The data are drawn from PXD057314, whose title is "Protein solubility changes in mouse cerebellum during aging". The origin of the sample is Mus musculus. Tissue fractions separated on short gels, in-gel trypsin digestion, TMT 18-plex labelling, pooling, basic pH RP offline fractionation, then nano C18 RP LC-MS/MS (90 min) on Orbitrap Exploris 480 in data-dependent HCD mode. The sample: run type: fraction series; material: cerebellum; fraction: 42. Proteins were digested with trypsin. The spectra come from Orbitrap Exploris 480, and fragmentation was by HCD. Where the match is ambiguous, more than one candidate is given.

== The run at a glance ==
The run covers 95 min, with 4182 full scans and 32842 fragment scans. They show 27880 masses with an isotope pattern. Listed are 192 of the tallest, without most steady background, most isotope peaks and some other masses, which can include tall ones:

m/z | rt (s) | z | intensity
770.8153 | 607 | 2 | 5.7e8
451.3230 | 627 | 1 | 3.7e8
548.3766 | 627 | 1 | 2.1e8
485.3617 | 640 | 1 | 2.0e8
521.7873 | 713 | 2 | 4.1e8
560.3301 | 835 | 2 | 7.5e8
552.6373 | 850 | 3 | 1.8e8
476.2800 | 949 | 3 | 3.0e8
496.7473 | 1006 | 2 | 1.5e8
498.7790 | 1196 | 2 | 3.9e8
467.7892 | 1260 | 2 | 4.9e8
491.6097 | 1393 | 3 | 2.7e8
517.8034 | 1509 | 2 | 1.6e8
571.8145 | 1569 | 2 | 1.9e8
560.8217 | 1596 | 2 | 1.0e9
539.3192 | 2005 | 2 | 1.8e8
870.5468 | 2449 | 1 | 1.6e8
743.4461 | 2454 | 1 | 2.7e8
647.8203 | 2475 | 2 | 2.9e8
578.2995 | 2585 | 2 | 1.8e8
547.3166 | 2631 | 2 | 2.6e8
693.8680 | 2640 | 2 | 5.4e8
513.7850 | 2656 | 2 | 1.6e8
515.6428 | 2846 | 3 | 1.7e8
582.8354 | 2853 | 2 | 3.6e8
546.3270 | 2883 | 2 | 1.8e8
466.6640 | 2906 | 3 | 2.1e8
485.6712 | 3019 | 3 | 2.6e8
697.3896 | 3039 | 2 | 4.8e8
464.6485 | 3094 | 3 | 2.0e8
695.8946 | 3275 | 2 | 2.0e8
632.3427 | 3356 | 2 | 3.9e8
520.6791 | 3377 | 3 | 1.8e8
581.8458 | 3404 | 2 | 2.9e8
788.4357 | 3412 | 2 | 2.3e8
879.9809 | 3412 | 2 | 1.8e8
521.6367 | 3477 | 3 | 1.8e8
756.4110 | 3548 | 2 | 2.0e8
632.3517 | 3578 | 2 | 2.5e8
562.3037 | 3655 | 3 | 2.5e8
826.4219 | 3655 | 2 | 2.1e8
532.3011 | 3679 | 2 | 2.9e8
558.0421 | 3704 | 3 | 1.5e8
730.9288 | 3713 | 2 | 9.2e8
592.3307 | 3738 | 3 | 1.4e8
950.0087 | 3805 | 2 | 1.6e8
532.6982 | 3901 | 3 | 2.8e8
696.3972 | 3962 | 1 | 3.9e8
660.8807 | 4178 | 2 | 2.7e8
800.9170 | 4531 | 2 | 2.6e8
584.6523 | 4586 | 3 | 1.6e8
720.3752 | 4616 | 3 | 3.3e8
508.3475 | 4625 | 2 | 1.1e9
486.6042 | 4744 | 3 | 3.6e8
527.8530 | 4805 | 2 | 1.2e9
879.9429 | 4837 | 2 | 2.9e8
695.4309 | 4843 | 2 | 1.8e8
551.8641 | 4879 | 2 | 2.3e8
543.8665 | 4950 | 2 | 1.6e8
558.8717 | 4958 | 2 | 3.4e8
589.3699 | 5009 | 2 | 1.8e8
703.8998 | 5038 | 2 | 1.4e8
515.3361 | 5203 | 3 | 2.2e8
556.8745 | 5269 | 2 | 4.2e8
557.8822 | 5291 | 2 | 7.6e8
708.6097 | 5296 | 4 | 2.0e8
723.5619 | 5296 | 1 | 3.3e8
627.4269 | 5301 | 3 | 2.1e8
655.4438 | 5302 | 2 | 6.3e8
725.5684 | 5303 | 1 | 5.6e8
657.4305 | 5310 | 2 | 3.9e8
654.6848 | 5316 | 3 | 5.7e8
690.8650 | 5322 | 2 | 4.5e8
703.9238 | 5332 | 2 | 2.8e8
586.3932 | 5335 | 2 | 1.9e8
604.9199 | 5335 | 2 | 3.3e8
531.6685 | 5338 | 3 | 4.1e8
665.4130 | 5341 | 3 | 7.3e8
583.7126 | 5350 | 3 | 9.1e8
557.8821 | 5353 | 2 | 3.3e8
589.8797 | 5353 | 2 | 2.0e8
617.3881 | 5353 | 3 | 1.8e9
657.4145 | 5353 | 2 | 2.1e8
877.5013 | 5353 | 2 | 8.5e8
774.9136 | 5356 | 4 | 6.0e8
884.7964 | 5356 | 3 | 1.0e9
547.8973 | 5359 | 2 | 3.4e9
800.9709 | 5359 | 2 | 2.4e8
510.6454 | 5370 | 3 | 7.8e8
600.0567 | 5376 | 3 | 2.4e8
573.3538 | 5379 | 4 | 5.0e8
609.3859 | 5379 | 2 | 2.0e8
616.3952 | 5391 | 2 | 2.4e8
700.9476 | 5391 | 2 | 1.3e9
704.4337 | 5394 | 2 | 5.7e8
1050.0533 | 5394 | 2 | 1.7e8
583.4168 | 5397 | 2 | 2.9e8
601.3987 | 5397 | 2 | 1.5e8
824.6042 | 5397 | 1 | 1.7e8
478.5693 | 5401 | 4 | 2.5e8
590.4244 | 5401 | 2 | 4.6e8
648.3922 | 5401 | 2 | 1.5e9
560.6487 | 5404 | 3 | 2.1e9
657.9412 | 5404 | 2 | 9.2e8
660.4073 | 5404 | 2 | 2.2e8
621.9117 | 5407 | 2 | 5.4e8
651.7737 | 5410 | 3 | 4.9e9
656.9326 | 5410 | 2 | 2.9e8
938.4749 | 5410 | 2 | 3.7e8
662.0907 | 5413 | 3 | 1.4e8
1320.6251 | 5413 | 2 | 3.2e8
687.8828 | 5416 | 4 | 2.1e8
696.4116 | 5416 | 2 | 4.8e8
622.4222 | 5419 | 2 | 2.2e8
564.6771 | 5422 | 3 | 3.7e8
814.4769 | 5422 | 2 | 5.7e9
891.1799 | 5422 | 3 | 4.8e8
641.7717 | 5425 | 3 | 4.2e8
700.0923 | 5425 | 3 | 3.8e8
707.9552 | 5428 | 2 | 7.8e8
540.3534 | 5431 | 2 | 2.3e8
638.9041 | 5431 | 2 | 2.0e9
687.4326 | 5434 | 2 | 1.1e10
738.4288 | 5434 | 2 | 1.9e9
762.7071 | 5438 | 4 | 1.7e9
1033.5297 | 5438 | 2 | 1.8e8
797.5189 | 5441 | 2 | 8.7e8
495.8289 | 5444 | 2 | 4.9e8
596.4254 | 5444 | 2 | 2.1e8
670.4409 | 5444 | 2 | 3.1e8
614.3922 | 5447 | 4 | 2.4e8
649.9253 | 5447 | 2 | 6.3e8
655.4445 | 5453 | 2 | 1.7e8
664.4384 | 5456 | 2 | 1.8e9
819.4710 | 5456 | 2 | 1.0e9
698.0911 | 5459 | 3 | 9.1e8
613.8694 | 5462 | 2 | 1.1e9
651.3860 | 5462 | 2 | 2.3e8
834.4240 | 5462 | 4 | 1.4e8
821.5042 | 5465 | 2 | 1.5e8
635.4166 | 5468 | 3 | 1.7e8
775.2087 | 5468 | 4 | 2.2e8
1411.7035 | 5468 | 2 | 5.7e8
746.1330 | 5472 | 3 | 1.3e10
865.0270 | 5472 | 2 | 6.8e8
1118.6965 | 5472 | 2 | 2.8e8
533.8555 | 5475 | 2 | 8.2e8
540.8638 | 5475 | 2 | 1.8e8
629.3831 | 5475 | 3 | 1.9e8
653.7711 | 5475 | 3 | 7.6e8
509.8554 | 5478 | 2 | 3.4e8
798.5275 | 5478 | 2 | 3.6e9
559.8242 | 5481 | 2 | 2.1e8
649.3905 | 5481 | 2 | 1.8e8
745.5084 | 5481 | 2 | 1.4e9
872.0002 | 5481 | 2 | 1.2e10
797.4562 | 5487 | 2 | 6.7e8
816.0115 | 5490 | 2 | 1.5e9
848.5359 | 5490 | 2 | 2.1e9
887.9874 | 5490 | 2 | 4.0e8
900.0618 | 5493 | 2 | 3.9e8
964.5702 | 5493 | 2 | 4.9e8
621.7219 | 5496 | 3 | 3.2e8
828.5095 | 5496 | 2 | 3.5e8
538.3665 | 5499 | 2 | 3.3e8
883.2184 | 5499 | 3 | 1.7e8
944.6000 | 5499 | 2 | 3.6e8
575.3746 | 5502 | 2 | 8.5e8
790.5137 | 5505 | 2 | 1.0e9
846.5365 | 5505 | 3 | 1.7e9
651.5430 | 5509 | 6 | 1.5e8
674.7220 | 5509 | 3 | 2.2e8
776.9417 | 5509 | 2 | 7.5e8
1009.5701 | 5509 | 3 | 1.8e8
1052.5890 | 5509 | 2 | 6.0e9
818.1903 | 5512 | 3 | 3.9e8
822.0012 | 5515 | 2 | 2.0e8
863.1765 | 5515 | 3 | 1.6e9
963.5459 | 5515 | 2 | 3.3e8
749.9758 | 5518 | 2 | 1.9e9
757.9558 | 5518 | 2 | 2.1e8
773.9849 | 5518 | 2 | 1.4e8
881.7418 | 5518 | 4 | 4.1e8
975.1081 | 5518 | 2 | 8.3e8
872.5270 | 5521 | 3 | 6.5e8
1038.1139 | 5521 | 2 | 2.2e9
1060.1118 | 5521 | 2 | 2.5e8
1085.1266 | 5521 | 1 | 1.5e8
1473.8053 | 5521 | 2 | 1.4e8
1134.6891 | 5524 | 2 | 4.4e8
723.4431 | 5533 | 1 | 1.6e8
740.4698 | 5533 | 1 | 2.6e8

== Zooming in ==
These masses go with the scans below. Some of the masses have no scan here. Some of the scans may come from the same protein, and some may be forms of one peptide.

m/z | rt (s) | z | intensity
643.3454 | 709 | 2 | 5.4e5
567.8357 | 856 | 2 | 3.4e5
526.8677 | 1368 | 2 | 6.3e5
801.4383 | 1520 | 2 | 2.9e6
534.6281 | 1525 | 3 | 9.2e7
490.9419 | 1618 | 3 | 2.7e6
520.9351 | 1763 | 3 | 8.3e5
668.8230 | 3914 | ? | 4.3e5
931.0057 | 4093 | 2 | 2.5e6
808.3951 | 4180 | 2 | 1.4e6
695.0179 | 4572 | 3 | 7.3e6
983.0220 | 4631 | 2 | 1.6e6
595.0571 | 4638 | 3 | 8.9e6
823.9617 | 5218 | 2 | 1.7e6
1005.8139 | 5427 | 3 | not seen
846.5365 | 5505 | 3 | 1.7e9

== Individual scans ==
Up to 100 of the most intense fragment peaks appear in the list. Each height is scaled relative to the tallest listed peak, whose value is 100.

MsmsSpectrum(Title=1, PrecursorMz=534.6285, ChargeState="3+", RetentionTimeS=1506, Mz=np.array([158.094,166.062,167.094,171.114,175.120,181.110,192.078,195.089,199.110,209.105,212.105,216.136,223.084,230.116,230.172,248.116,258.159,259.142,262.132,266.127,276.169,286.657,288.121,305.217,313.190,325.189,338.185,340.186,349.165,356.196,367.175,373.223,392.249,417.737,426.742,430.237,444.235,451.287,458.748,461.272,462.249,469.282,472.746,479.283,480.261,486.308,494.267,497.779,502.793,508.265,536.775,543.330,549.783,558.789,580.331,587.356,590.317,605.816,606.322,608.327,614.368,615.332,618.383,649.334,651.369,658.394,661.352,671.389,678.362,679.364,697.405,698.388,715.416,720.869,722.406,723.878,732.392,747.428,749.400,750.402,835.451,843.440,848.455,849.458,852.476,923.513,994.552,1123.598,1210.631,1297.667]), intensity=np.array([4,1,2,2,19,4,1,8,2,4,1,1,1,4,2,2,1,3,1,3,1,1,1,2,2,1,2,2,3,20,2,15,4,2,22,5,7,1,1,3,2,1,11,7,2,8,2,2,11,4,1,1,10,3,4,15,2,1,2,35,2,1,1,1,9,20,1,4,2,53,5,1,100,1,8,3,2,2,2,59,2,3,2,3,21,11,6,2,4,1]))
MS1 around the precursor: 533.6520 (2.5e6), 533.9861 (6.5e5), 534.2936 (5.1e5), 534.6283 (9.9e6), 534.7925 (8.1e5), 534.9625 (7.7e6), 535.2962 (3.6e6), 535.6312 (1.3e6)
Matched peaks: 175.120: y1 +R; 276.169: y2 +T; 373.223: y3 +P; 486.308: y4 +L; 587.356: y5 +T; 658.394: y6 +A; 715.416: y7 +G; 852.476: y8 +H; 426.742: y8++; 923.513: y9 +A; 994.552: y10 +A; 497.779: y10++; 1123.598: y11 +E; 1210.631: y12 +S; 605.816: y12++; 392.249: b1 +(tmtpro)-S; 479.283: b2 +S; 608.327: b3 +E; 679.364: b4 +A; 750.402: b5 +A; 444.235: b6++ +H; 472.746: b7++ +G; 508.265: b8++ +A; 558.789: b9++ +T; 615.332: b10++ +L; 158.094: y1-NH3; 258.159: y2-H2O; 259.142: y2-NH3; 356.196: y3-NH3; 469.282: y4-NH3; 697.405: y7-H2O; 698.388: y7-NH3; 835.451: y8-NH3; 417.737: y8-H2O++; 461.272: b2-H2O; 590.317: b3-H2O; 661.352: b4-H2O; 732.392: b5-H2O; 549.783: b9-H2O++; 606.322: b10-H2O++; 451.287: a2; 580.331: a3; 651.369: a4; 722.406: a5; 167.094: internal HG-CO; 171.114: internal PT-CO; 181.110: internal AH-CO; 195.089: internal HG; 199.110: internal PT; 209.105: internal AH; 212.105: internal GAT-H2O; 230.116: internal GAT; 266.127: internal AHG; 288.121: internal SEA; 367.175: internal HGAT; 305.217: whole tag
Peptide call: (tmtpro)-SSEAAHGATLPTR (secure)
Protein: Spectrin beta chain (Sptbn2, Q68FG2)

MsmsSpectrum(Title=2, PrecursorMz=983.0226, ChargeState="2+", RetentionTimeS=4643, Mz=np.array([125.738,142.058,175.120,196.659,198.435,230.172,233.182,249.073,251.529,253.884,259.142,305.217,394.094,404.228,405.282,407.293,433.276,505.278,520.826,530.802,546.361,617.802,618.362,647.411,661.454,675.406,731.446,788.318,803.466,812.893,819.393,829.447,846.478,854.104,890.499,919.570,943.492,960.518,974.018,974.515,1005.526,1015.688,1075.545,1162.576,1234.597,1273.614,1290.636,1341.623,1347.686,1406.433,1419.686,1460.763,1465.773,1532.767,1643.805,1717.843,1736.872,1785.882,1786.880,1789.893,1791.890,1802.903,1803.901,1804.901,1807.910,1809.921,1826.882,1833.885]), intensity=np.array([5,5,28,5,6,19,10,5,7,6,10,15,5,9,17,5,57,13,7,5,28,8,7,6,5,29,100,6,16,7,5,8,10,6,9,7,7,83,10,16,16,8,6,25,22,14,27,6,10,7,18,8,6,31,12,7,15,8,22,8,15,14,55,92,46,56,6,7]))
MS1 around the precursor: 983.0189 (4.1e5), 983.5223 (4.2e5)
Matched peaks: 175.120: y1 +R; 404.228: y3 +QT; 505.278: y4 +T; 618.362: y5 +L; 731.446: y6 +L; 846.478: y7 +D; 960.518: y8 +N; 1075.545: y9 +D; 1162.576: y10 +S; 1290.636: y11 +Q; 1419.686: y12 +E; 1532.767: y13 +L; 433.276: b1 +(tmtpro)-Q; 546.361: b2 +L; 675.406: b3 +E; 803.466: b4 +Q; 890.499: b5 +S; 1005.526: b6 +D; 1234.597: b8 +ND; 1347.686: b9 +L; 1460.763: b10 +L; 259.142: y2-NH3; 829.447: y7-NH3; 943.492: y8-NH3; 1273.614: y11-NH3; 405.282: a1; 647.411: a3; 974.018: precursor-H2O++; 974.515: precursor-NH3++; 305.217: whole tag
Peptide call: (tmtpro)-QLEQSDNDLLTQTR (secure)
Protein: RUN and FYVE domain-containing 2 (Rufy2, Q8BR30)

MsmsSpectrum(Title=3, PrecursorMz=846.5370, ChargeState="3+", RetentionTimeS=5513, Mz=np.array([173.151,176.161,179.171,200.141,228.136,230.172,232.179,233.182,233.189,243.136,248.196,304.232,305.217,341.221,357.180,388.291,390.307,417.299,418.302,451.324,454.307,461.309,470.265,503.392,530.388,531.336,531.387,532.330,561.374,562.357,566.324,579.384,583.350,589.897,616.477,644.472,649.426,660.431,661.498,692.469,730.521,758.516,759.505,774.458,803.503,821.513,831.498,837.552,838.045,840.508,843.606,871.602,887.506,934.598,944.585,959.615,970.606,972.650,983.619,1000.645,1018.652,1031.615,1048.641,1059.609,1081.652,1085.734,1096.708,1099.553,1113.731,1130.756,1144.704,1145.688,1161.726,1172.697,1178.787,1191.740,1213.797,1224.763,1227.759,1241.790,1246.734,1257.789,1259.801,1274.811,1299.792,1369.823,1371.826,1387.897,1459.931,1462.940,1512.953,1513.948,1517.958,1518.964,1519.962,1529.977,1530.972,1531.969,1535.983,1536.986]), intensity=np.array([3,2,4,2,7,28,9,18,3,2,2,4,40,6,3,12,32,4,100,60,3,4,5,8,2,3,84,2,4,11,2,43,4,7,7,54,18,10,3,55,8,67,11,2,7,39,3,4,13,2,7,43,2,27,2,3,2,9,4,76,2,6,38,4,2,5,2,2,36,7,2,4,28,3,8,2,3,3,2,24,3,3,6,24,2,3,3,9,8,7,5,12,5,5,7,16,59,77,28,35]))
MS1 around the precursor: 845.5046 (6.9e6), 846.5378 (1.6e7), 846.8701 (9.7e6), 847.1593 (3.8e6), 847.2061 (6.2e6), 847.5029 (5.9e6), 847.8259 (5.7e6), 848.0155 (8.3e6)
Matched peaks: 451.324: y1 +K(tmtpro); 649.426: y3 +PT; 1178.787: y5 +PK(tmtpro); 589.897: y5++; 418.302: b1 +(tmtpro)-L; 531.387: b2 +L; 660.431: b3 +E; 759.505: b4 +V; 959.615: b6 +LS; 1145.688: b8 +GE; 1246.734: b9 +T; 390.307: a1; 503.392: a2; 305.217: whole tag
Peptide call: (tmtpro)-LLEVLSGETLPK(tmtpro)PTK(tmtpro) (secure)
Protein: Spectrin beta chain (Sptbn2, Q68FG2)

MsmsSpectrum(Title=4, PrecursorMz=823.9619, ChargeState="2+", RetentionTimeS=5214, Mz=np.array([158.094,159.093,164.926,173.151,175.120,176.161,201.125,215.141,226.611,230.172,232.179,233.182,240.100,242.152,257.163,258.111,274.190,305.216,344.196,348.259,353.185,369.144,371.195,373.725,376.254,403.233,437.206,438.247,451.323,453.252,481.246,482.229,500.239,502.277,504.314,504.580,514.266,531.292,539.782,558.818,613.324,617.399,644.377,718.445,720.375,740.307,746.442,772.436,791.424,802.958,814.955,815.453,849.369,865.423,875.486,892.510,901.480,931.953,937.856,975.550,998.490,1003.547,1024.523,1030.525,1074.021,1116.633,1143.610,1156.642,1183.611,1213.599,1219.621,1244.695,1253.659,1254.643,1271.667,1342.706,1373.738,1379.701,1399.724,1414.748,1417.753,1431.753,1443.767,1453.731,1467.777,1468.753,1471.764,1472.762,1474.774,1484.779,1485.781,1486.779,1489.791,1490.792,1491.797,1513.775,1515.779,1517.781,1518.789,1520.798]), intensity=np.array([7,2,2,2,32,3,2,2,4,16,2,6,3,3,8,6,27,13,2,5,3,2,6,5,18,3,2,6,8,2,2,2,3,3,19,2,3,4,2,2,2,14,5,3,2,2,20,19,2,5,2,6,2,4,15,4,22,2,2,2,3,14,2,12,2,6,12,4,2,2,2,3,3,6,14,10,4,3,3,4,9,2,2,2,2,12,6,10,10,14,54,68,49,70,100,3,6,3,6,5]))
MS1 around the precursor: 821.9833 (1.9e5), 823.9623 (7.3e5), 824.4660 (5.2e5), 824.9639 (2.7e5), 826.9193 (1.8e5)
Matched peaks: 175.120: y1 +R; 274.190: y2 +V; 403.233: y3 +E; 531.292: y4 +Q; 644.377: y5 +L; 772.436: y6 +Q; 901.480: y7 +E; 1030.525: y8 +E; 1143.610: y9 +L; 1271.667: y10 +Q; 376.254: b1 +(tmtpro)-A; 504.314: b2 +Q; 617.399: b3 +L; 746.442: b4 +E; 875.486: b5 +E; 1003.547: b6 +Q; 1116.633: b7 +L; 1244.695: b8 +Q; 1373.738: b9 +E; 158.094: y1-NH3; 257.163: y2-NH3; 514.266: y4-NH3; 1253.659: y10-H2O; 1254.643: y10-NH3; 348.259: a1; 718.445: a4; 975.550: a6; 814.955: precursor-H2O++; 815.453: precursor-NH3++; 353.185: internal QLE-H2O; 371.195: internal QLE; 500.239: internal QLEE; 305.216: whole tag
Peptide call: (tmtpro)-AQLEEQLQEVR (secure)
Protein: Epidermal growth factor receptor substrate 15 (Eps15, P42567)

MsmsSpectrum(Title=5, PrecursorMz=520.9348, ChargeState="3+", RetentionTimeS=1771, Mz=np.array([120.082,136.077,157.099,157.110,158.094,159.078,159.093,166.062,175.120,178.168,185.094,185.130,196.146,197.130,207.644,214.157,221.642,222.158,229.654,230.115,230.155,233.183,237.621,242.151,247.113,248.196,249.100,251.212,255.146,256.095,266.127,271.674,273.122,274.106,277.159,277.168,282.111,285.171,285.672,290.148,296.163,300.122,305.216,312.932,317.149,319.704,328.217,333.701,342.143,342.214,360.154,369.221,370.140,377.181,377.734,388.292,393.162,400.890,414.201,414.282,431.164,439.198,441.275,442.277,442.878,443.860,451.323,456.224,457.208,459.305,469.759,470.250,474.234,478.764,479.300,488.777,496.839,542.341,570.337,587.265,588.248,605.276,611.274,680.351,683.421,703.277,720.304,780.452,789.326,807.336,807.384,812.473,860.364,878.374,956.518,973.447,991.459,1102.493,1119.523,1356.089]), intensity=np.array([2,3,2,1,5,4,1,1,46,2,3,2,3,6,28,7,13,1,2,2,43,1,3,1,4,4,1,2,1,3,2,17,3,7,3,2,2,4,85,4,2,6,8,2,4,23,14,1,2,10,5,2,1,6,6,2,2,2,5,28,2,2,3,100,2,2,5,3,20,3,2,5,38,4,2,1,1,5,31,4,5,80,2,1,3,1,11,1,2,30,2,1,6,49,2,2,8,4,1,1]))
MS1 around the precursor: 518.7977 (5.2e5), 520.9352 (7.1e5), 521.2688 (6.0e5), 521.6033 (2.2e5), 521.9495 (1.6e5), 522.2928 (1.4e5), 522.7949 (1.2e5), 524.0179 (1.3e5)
Matched peaks: 175.120: y1 +R; 290.148: y2 +D; 377.181: y3 +S; 474.234: y4 +P; 237.621: y4++; 605.276: y5 +M; 720.304: y6 +D; 807.336: y7 +S; 878.374: y8 +A; 991.459: y9 +I; 1119.523: y10 +Q; 442.277: b1 +(tmtpro)-H; 221.642: b1++; 570.337: b2 +Q; 285.672: b2++; 683.421: b3 +I; 342.214: b3++; 377.734: b4++ +A; 956.518: b6 +SD; 478.764: b6++; 157.110: y1-H2O; 158.094: y1-NH3; 273.122: y2-NH3; 360.154: y3-NH3; 456.224: y4-H2O; 457.208: y4-NH3; 587.265: y5-H2O; 588.248: y5-NH3; 703.277: y6-NH3; 789.326: y7-H2O; 860.364: y8-H2O; 973.447: y9-H2O; 1102.493: y10-NH3; 277.159: b2-NH3++; 333.701: b3-NH3++; 369.221: b4-NH3++; 469.759: b6-H2O++; 470.250: b6-NH3++; 414.282: a1; 542.341: a2; 157.099: internal PS-CO; 159.078: internal AS; 185.094: internal PS; 185.130: internal IA; 214.157: internal QI-CO; 242.151: internal QI; 256.095: internal ASD-H2O; 274.106: internal ASD; 282.111: internal PSD-H2O; 300.122: internal PSD; 431.164: internal SDMP; 305.216: whole tag
Peptide call: (tmtpro)-HQIASDMPSDR (secure)
Protein: Regulating synaptic membrane exocytosis protein 2 (Rims2, Q9EQZ7)

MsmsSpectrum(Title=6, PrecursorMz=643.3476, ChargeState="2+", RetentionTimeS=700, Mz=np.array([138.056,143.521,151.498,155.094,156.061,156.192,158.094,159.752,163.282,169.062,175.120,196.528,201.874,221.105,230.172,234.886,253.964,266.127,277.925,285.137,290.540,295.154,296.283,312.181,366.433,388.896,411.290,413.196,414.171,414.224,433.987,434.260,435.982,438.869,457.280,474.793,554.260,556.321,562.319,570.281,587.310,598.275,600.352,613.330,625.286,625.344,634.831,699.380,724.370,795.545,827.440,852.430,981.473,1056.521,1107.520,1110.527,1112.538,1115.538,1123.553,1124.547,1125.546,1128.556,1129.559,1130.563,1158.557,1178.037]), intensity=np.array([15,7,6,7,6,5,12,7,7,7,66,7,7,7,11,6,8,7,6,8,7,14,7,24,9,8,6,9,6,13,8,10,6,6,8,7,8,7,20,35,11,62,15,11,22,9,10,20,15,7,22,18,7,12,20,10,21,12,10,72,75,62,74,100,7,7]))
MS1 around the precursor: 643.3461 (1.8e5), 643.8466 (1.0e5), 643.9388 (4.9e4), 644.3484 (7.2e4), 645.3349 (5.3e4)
Matched peaks: 175.120: y1 +R; 312.181: y2 +H; 587.310: y4 +QF; 724.370: y5 +H; 852.430: y6 +Q; 434.260: b1 +(tmtpro)-E; 562.319: b2 +Q; 699.380: b3 +H; 827.440: b4 +Q; 414.224: b4++; 158.094: y1-NH3; 295.154: y2-NH3; 570.281: y4-NH3; 634.831: precursor-NH3++; 413.196: internal HQF
Peptide call: (tmtpro)-EQHQFHR (secure)
Protein: Spectrin beta chain (Sptbn2, Q68FG2)

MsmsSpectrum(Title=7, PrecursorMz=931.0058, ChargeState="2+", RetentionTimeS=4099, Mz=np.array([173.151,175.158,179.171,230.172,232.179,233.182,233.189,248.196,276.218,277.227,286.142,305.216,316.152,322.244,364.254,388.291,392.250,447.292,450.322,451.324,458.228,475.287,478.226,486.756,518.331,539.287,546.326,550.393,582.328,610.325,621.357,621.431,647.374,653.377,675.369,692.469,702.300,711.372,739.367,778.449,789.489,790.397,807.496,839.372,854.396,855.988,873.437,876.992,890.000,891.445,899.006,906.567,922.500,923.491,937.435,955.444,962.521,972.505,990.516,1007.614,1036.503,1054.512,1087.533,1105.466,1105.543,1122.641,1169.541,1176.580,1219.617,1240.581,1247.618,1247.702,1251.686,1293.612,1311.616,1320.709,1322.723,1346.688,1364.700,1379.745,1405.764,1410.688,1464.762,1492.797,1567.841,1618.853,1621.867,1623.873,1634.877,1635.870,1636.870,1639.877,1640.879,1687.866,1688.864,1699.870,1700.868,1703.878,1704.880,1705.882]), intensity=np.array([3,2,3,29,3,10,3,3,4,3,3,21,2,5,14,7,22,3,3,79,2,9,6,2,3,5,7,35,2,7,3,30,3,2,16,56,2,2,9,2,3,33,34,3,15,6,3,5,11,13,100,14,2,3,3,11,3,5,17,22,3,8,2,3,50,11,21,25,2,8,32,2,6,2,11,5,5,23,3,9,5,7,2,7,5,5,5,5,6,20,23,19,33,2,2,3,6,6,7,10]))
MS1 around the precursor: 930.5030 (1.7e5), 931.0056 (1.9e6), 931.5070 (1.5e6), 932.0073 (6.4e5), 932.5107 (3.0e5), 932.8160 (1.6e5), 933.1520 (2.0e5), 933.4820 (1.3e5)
Matched peaks: 451.324: y1 +K(tmtpro); 550.393: y2 +V; 621.431: y3 +A; 692.469: y4 +A; 807.496: y5 +D; 906.567: y6 +V; 1007.614: y7 +T; 1122.641: y8 +D; 1251.686: y9 +E; 1322.723: y10 +A; 392.250: b1 +(tmtpro)-S; 539.287: b2 +M(ox); 610.325: b3 +A; 739.367: b4 +E; 854.396: b5 +D; 955.444: b6 +T; 1054.512: b7 +V; 1169.541: b8 +D; 1240.581: b9 +A; 1311.616: b10 +A; 1410.688: b11 +V; 789.489: y5-H2O; 1405.764: y11-CH4SO; 475.287: b2-CH4SO; 546.326: b3-CH4SO; 675.369: b4-CH4SO; 790.397: b5-CH4SO; 891.445: b6-CH4SO; 937.435: b6-H2O; 990.516: b7-CH4SO; 1036.503: b7-H2O; 1105.543: b8-CH4SO; 1176.580: b9-CH4SO; 1247.618: b10-CH4SO; 1293.612: b10-H2O; 1346.688: b11-CH4SO; 364.254: a1; 582.328: a3; 711.372: a4; 899.006: precursor-CH4SO++; 922.500: precursor-NH3++; 286.142: internal VDA; 316.152: internal DTV; 305.216: whole tag
Peptide call: (tmtpro)-SM(ox)AEDTVDAAVK(tmtpro) (secure)
Protein: Glycerol-3-phosphate dehydrogenase, mitochondrial (Gpd2, Q64521)

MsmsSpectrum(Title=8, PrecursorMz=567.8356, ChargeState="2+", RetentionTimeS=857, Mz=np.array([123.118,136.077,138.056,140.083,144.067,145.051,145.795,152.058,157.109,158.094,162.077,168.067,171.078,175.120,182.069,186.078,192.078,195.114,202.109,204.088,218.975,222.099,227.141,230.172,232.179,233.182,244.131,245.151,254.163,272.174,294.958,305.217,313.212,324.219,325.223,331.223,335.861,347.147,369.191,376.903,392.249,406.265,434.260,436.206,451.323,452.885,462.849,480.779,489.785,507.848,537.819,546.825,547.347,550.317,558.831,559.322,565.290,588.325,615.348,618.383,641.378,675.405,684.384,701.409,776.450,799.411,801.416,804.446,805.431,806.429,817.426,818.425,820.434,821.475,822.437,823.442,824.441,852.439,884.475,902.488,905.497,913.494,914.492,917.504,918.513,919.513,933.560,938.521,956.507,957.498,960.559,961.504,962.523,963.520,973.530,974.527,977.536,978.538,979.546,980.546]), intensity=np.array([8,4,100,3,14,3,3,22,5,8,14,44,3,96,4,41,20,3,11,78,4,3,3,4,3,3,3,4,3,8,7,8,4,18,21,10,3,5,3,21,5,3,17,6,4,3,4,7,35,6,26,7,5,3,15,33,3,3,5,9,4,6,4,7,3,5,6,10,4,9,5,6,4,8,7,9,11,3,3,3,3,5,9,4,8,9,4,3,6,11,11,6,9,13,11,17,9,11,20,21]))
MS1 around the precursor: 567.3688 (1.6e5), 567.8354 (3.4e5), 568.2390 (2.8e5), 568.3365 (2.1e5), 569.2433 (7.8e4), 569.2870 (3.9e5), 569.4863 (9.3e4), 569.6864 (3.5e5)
Matched peaks: 175.120: y1 +R; 331.223: y2 +R; 588.325: y5 +AGE; 701.409: y6 +L; 434.260: b1 +(tmtpro)-E; 547.347: b2 +L; 618.383: b3 +A; 675.405: b4 +G; 804.446: b5 +E; 960.559: b6 +R; 480.779: b6++; 157.109: y1-H2O; 158.094: y1-NH3; 313.212: y2-H2O; 684.384: y6-NH3; 406.265: a1; 776.450: a5; 558.831: precursor-H2O++; 559.322: precursor-NH3++; 305.217: whole tag
Peptide call: (tmtpro)-ELAGERR (secure)
Protein: Spectrin beta chain (Sptbn2, Q68FG2)

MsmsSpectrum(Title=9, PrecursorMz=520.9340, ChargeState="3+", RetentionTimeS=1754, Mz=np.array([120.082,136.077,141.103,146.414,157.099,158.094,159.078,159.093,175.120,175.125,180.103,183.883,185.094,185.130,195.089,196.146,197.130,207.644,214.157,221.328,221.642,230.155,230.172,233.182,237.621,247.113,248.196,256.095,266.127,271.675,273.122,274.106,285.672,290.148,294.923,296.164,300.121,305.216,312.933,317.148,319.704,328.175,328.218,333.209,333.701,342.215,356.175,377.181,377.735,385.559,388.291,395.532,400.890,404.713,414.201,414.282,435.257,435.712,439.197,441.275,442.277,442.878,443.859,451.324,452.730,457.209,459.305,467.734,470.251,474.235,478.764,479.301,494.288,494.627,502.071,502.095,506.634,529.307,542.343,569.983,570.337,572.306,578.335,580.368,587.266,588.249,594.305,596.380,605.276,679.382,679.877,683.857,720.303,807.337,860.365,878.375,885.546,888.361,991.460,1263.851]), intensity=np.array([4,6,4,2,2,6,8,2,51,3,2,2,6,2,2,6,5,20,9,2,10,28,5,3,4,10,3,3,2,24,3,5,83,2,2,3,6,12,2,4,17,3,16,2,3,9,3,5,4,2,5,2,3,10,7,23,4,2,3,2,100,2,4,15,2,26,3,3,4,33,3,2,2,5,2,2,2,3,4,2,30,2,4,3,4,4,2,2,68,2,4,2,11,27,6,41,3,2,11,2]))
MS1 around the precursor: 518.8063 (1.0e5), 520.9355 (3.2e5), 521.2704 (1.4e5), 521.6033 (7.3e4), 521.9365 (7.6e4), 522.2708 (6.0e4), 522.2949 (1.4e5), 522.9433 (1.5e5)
The same precursor as scan 5 and at about the same time. The peaks in common include that scan's y3, y4, y4++, y5, y6, y7, y8 and y9.
Matched peaks: 175.120: y1 +R; 290.148: y2 +D; 377.181: y3 +S; 474.235: y4 +P; 237.621: y4++; 605.276: y5 +M; 720.303: y6 +D; 807.337: y7 +S; 878.375: y8 +A; 991.460: y9 +I; 442.277: b1 +(tmtpro)-H; 221.642: b1++; 570.337: b2 +Q; 285.672: b2++; 342.215: b3++ +I; 377.735: b4++ +A; 478.764: b6++ +SD; 158.094: y1-NH3; 273.122: y2-NH3; 457.209: y4-NH3; 587.266: y5-H2O; 588.249: y5-NH3; 860.365: y8-H2O; 333.209: b3-H2O++; 333.701: b3-NH3++; 470.251: b6-NH3++; 414.282: a1; 542.343: a2; 157.099: internal PS-CO; 159.078: internal AS; 185.094: internal PS; 185.130: internal IA; 256.095: internal ASD-H2O; 274.106: internal ASD; 300.121: internal PSD; 305.216: whole tag
Peptide call: (tmtpro)-HQIASDMPSDR (secure)
Protein: Regulating synaptic membrane exocytosis protein 2 (Rims2, Q9EQZ7)

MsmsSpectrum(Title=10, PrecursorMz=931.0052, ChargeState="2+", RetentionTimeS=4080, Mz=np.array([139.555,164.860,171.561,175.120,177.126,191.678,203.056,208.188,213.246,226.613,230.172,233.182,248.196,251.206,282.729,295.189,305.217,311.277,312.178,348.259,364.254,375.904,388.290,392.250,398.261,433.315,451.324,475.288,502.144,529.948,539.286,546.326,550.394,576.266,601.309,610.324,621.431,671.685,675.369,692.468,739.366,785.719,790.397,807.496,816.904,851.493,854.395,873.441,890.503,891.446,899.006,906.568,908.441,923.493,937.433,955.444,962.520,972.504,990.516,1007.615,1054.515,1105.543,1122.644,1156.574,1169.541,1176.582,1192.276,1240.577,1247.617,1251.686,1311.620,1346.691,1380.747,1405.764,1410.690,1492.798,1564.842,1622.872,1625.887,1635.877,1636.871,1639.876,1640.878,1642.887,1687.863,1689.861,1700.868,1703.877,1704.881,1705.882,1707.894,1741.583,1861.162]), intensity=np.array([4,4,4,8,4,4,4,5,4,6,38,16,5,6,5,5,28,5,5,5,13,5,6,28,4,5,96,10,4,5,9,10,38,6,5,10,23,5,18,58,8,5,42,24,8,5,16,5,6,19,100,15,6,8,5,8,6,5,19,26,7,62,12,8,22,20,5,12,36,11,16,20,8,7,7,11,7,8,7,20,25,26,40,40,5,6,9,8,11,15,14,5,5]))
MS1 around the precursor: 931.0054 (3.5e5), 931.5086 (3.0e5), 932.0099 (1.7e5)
The same precursor as scan 7 and at about the same time. The peaks in common include that scan's y2, y3, y4, y5, y6, y7, y8 and y9.
Matched peaks: 451.324: y1 +K(tmtpro); 550.394: y2 +V; 621.431: y3 +A; 692.468: y4 +A; 807.496: y5 +D; 906.568: y6 +V; 1007.615: y7 +T; 1122.644: y8 +D; 1251.686: y9 +E; 392.250: b1 +(tmtpro)-S; 539.286: b2 +M(ox); 610.324: b3 +A; 739.366: b4 +E; 854.395: b5 +D; 955.444: b6 +T; 1054.515: b7 +V; 1169.541: b8 +D; 1240.577: b9 +A; 1311.620: b10 +A; 1410.690: b11 +V; 433.315: y1-H2O; 1405.764: y11-CH4SO; 475.288: b2-CH4SO; 546.326: b3-CH4SO; 675.369: b4-CH4SO; 790.397: b5-CH4SO; 891.446: b6-CH4SO; 937.433: b6-H2O; 990.516: b7-CH4SO; 1105.543: b8-CH4SO; 1176.582: b9-CH4SO; 1247.617: b10-CH4SO; 1346.691: b11-CH4SO; 364.254: a1; 899.006: precursor-CH4SO++; 305.217: whole tag
Peptide call: (tmtpro)-SM(ox)AEDTVDAAVK(tmtpro) (secure)
Protein: Glycerol-3-phosphate dehydrogenase, mitochondrial (Gpd2, Q64521)

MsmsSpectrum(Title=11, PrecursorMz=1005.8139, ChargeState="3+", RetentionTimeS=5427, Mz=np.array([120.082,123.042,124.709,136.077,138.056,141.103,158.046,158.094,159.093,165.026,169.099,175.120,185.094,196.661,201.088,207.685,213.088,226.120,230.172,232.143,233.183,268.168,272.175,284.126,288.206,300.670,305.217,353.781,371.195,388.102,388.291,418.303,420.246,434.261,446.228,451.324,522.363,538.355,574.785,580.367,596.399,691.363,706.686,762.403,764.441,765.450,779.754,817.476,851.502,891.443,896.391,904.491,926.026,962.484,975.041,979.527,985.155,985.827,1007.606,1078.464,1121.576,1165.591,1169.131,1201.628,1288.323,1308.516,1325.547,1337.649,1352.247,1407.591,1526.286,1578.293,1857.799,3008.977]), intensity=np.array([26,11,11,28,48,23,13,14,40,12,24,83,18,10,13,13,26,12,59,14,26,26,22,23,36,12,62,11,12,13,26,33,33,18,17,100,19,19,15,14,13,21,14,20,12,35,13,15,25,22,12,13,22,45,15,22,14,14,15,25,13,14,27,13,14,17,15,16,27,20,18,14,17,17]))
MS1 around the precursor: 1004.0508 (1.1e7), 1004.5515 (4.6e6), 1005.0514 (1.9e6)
Matched peaks: 451.324: y1 +K(tmtpro); 580.367: y2 +E; 765.450: y4 +GQ; 420.246: b1 +(tmtpro)-D; 691.363: b4 +AAE; 762.403: b5 +A; 891.443: b6 +E; 962.484: b7 +A; 979.527: y6-CH4SO; 159.093: imm W; 305.217: whole tag
Peptide call: (tmtpro)-DAAEAEAWMGEQELHMM(ox)GQEK(tmtpro) (outside chance); (tmtpro)-DAAEAEAWMGEQELHM(ox)MGQEK(tmtpro) (outside chance); (tmtpro)-DAAEAEAWM(ox)GEQELHMMGQEK(tmtpro) (outside chance)
Protein: Spectrin beta chain (Sptbn2, Q68FG2)

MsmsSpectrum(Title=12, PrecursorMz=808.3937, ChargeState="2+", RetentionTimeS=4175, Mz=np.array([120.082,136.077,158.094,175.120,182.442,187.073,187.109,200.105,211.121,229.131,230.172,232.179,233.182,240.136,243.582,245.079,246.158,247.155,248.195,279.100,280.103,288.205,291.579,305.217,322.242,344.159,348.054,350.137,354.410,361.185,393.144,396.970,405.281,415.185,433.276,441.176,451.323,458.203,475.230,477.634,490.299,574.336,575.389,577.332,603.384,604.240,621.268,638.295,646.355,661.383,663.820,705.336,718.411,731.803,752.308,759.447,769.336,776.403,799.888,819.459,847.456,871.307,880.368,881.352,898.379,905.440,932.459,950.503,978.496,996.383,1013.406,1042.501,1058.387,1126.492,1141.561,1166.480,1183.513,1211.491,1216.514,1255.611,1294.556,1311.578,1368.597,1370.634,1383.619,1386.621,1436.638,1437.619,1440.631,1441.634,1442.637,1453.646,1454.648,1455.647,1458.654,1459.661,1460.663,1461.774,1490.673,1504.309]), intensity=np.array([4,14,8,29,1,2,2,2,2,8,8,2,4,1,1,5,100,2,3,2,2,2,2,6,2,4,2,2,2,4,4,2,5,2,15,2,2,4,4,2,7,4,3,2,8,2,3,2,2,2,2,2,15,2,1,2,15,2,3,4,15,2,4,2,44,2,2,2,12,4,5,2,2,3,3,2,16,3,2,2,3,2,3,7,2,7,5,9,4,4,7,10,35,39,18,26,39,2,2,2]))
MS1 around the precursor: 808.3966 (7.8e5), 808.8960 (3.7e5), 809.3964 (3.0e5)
Matched peaks: 175.120: y1 +R; 246.158: y2 +A; 361.185: y3 +D; 475.230: y4 +N; 638.295: y5 +Y; 769.336: y6 +M; 898.379: y7 +E; 1013.406: y8 +D; 1126.492: y9 +L; 1183.513: y10 +G; 433.276: b1 +(tmtpro)-Q; 490.299: b2 +G; 603.384: b3 +L; 718.411: b4 +D; 847.456: b5 +E; 978.496: b6 +M; 1141.561: b7 +Y; 1255.611: b8 +N; 1370.634: b9 +D; 158.094: y1-NH3; 229.131: y2-NH3; 344.159: y3-NH3; 458.203: y4-NH3; 621.268: y5-NH3; 752.308: y6-NH3; 880.368: y7-H2O; 881.352: y7-NH3; 441.176: y7-NH3++; 996.383: y8-NH3; 1166.480: y10-NH3; 405.281: a1; 575.389: a3; 819.459: a5; 950.503: a6; 799.888: precursor-NH3++; 187.073: internal DA; 245.079: internal DE; 393.144: internal YND; 415.185: internal GLDE; 136.077: imm Y; 305.217: whole tag
Peptide call: (tmtpro)-QGLDEMYNDAR (secure)
Protein: RUN and FYVE domain-containing 2 (Rufy2, Q8BR30)

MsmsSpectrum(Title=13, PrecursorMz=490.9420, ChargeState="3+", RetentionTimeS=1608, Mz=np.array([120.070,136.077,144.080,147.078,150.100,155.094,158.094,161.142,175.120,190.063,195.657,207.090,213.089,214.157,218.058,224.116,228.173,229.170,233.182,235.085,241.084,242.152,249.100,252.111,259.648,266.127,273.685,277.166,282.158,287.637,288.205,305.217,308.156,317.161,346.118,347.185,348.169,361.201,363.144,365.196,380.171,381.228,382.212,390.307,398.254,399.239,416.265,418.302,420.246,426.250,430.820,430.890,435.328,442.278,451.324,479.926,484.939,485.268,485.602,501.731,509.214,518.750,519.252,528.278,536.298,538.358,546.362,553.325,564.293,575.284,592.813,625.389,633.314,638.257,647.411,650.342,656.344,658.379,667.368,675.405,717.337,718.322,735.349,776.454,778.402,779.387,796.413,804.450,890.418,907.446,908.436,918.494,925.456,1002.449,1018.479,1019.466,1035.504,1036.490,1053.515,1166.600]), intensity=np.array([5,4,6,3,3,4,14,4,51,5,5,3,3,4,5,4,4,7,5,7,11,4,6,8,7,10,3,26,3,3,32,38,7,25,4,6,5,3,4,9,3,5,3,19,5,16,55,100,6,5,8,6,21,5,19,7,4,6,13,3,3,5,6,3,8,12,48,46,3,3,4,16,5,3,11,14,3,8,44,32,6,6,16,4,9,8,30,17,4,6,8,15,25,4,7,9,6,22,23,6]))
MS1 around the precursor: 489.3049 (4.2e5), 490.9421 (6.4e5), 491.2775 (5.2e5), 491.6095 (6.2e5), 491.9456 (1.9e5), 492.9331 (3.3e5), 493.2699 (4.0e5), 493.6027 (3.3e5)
Matched peaks: 175.120: y1 +R; 288.205: y2 +L; 416.265: y3 +Q; 553.325: y4 +H; 277.166: y4++; 667.368: y5 +N; 796.413: y6 +E; 925.456: y7 +E; 1053.515: y8 +Q; 418.302: b1 +(tmtpro)-L; 546.362: b2 +Q; 675.405: b3 +E; 804.450: b4 +E; 918.494: b5 +N; 528.278: b6++ +H; 158.094: y1-NH3; 398.254: y3-H2O; 399.239: y3-NH3; 536.298: y4-NH3; 650.342: y5-NH3; 778.402: y6-H2O; 779.387: y6-NH3; 907.446: y7-H2O; 908.436: y7-NH3; 1035.504: y8-H2O; 1036.490: y8-NH3; 518.750: y8-NH3++; 658.379: b3-NH3; 390.307: a1; 647.411: a3; 776.454: a4; 484.939: precursor-H2O+++; 485.268: precursor-NH3+++; 214.157: internal QL-CO; 224.116: internal NH-CO; 242.152: internal QL; 252.111: internal NH; 266.127: internal HQ; 380.171: internal NHQ; 509.214: internal ENHQ; 305.217: whole tag; 519.252: y8-NH3++ M+1
Peptide call: (tmtpro)-LQEENHQLR (secure)
Protein: RUN and FYVE domain-containing 2 (Rufy2, Q8BR30)

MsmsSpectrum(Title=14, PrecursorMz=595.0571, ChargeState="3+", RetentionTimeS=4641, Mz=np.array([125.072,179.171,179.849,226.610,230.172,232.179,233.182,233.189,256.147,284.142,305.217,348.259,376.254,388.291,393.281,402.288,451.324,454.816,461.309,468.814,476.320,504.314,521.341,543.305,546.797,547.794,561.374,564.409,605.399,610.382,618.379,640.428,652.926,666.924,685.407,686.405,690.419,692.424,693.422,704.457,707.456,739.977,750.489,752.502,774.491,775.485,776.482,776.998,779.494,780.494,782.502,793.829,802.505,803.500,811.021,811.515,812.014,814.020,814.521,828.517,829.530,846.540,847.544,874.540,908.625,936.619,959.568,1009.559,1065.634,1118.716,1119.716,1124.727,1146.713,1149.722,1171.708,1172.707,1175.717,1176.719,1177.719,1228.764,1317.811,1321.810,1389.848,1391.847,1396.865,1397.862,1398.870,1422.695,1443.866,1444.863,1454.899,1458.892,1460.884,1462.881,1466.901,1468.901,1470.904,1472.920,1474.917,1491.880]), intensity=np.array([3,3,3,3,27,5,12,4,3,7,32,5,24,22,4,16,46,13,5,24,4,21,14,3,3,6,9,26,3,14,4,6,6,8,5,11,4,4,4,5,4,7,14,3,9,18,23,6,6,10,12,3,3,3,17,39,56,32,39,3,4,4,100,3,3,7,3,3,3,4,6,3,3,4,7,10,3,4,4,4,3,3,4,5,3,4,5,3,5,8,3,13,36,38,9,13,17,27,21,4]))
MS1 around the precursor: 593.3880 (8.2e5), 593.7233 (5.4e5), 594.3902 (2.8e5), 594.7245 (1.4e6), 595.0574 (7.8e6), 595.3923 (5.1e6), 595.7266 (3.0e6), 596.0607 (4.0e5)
Matched peaks: 451.324: y1 +K(tmtpro); 564.409: y2 +L; 750.489: y3 +W; 847.544: y4 +P; 640.428: y5++ +K(tmtpro); 704.457: y6++ +Q; 376.254: b1 +(tmtpro)-A; 504.314: b2 +Q; 936.619: b3 +K(tmtpro); 468.814: b3++; 610.382: b5++ +PW; 666.924: b6++ +L; 829.530: y4-H2O; 348.259: a1; 476.320: a2; 908.625: a3; 305.217: whole tag
Peptide call: (tmtpro)-AQK(tmtpro)PWLK(tmtpro) (secure)
Protein: Protein kinase C and casein kinase II substrate protein 3 (Pacsin3, Q99JB8)

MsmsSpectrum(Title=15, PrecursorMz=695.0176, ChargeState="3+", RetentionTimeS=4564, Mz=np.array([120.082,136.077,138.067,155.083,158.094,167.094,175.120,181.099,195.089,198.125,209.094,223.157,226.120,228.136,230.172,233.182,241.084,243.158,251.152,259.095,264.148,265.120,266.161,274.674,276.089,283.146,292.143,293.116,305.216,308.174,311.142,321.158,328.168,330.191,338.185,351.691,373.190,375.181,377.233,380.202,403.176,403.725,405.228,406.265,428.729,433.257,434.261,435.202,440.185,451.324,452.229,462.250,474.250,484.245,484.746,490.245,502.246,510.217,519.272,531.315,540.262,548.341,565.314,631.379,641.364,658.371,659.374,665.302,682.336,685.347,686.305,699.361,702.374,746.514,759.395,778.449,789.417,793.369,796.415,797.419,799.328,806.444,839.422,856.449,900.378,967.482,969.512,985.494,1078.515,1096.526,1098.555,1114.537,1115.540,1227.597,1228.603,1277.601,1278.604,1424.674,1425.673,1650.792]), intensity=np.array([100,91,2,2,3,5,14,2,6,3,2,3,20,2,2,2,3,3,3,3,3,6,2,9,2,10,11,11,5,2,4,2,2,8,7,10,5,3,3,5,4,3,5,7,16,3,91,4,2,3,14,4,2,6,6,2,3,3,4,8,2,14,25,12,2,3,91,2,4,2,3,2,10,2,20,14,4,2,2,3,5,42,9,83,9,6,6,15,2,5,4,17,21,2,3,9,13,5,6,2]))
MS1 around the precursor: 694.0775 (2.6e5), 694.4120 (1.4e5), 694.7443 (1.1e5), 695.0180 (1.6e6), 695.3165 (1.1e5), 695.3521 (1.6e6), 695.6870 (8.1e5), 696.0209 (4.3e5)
Matched peaks: 175.120: y1 +R; 338.185: y2 +Y; 452.229: y3 +N; 565.314: y4 +L; 702.374: y5 +H; 351.691: y5++; 759.395: y6 +G; 380.202: y6++; 856.449: y7 +P; 428.729: y7++; 985.494: y8 +E; 1114.537: y9 +E; 1277.601: y10 +Y; 1424.674: y11 +F; 434.261: b1 +(tmtpro)-E; 531.315: b2 +P; 659.374: b3 +Q; 806.444: b4 +F; 969.512: b5 +Y; 1098.555: b6 +E; 1227.597: b7 +E; 158.094: y1-NH3; 321.158: y2-NH3; 435.202: y3-NH3; 685.347: y5-NH3; 839.422: y7-NH3; 967.482: y8-H2O; 484.245: y8-H2O++; 1096.526: y9-H2O; 641.364: b3-H2O; 789.417: b4-NH3; 406.265: a1; 631.379: a3; 778.449: a4; 155.083: internal PG; 167.094: internal GH-CO; 195.089: internal GH; 198.125: internal PQ-CO; 223.157: internal HL-CO; 226.120: internal PQ; 228.136: internal LN; 241.084: internal EE-H2O; 251.152: internal HL; 259.095: internal EE; 265.120: internal YE-CO; 283.146: internal FY-CO; 292.143: internal PGH; 293.116: internal YE; 308.174: internal GHL; 311.142: internal FY; 373.190: internal PQF; 405.228: internal PGHL; 440.185: internal FYE; 519.272: internal PGHLN; 665.302: internal PQFYE; 682.336: internal PGHLNY; 120.082: imm F; 136.077: imm Y; 305.216: whole tag; 484.746: y8-H2O++ M+1; 1115.540: y9 M+1; 1228.603: b7 M+1; 1278.604: y10 M+1; 1425.673: y11 M+1
Peptide call: (tmtpro)-EPQFYEEPGHLNYR (secure)
Protein: Regulating synaptic membrane exocytosis protein 2 (Rims2, Q9EQZ7)

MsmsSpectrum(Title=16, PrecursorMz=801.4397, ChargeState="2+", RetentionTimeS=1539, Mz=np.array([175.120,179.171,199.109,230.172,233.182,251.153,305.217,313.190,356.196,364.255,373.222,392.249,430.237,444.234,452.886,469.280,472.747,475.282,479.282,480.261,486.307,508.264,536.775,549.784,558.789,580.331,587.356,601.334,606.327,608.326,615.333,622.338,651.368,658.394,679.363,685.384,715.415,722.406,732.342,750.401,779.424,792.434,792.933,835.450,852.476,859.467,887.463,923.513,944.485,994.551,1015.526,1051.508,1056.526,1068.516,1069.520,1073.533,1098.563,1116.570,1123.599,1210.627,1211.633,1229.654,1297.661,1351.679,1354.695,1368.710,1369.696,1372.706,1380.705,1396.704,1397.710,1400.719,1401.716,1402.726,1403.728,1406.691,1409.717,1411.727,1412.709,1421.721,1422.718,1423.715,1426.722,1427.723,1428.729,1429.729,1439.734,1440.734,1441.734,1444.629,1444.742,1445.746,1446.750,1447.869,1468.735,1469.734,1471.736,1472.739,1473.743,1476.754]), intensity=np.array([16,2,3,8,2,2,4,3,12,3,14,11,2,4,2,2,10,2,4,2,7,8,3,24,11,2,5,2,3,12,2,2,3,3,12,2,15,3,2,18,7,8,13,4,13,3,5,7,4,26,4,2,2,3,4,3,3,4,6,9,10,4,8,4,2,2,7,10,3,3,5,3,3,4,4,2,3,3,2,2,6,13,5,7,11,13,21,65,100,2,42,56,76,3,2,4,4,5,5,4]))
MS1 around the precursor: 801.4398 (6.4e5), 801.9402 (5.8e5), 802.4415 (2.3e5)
The same neutral mass as scan 1, in a different charge state. Recurring here: scan 1's y5, y6, y7, y8, y9, y10, y11 and y12.
Matched peaks: 175.120: y1 +R; 373.222: y3 +PT; 486.307: y4 +L; 587.356: y5 +T; 658.394: y6 +A; 715.415: y7 +G; 852.476: y8 +H; 923.513: y9 +A; 994.551: y10 +A; 1123.599: y11 +E; 1210.627: y12 +S; 392.249: b1 +(tmtpro)-S; 479.282: b2 +S; 608.326: b3 +E; 679.363: b4 +A; 750.401: b5 +A; 887.463: b6 +H; 444.234: b6++; 944.485: b7 +G; 472.747: b7++; 1015.526: b8 +A; 508.264: b8++; 1116.570: b9 +T; 558.789: b9++; 1229.654: b10 +L; 615.333: b10++; 356.196: y3-NH3; 469.280: y4-NH3; 835.450: y8-NH3; 1098.563: b9-H2O; 549.784: b9-H2O++; 606.327: b10-H2O++; 364.255: a1; 580.331: a3; 651.368: a4; 722.406: a5; 859.467: a6; 792.434: precursor-H2O++; 305.217: whole tag; 792.933: precursor-H2O++ M+1; 1211.633: y12 M+1
Peptide call: (tmtpro)-SSEAAHGATLPTR (secure)
Protein: Spectrin beta chain (Sptbn2, Q68FG2)

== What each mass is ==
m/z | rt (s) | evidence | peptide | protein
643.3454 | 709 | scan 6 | (tmtpro)-EQHQFHR | Sptbn2
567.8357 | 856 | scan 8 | (tmtpro)-ELAGERR | Sptbn2
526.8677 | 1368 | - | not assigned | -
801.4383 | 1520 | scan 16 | (tmtpro)-SSEAAHGATLPTR | Sptbn2
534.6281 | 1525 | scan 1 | (tmtpro)-SSEAAHGATLPTR | Sptbn2
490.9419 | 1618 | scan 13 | (tmtpro)-LQEENHQLR | Rufy2
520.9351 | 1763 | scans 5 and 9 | (tmtpro)-HQIASDMPSDR | Rims2
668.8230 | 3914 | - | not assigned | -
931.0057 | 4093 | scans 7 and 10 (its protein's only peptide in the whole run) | (tmtpro)-SM(ox)AEDTVDAAVK(tmtpro) | Gpd2 (rests on one peptide)
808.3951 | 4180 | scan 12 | (tmtpro)-QGLDEMYNDAR | Rufy2
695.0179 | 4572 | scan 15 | (tmtpro)-EPQFYEEPGHLNYR | Rims2
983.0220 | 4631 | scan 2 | (tmtpro)-QLEQSDNDLLTQTR | Rufy2
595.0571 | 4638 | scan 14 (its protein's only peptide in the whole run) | (tmtpro)-AQK(tmtpro)PWLK(tmtpro) | Pacsin3 (rests on one peptide)
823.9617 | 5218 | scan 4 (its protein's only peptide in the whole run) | (tmtpro)-AQLEEQLQEVR | Eps15 (rests on one peptide)
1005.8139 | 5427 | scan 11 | (tmtpro)-DAAEAEAWMGEQELHMM(ox)GQEK(tmtpro) (site uncertain) | Sptbn2
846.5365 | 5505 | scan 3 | (tmtpro)-LLEVLSGETLPK(tmtpro)PTK(tmtpro) | Sptbn2

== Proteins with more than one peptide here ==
- Scans 1, 3, 6, 8, 11 and 16: 5 peptides of Spectrin beta chain (Sptbn2, Q68FG2). These scans cover residues 94-108, 1489-1495, 1596-1616, 1681-1687 and 2199-2211 of its 2388 residues.
- Scans 2, 12 and 13: 3 peptides of RUN and FYVE domain-containing 2 (Rufy2, Q8BR30). These scans cover residues 251-259, 292-302 and 398-411 of its 437 residues.
- Scans 5, 9 and 15: 2 peptides of Regulating synaptic membrane exocytosis protein 2 (Rims2, Q9EQZ7). These scans cover residues 263-273 and 321-334 of its 1530 residues.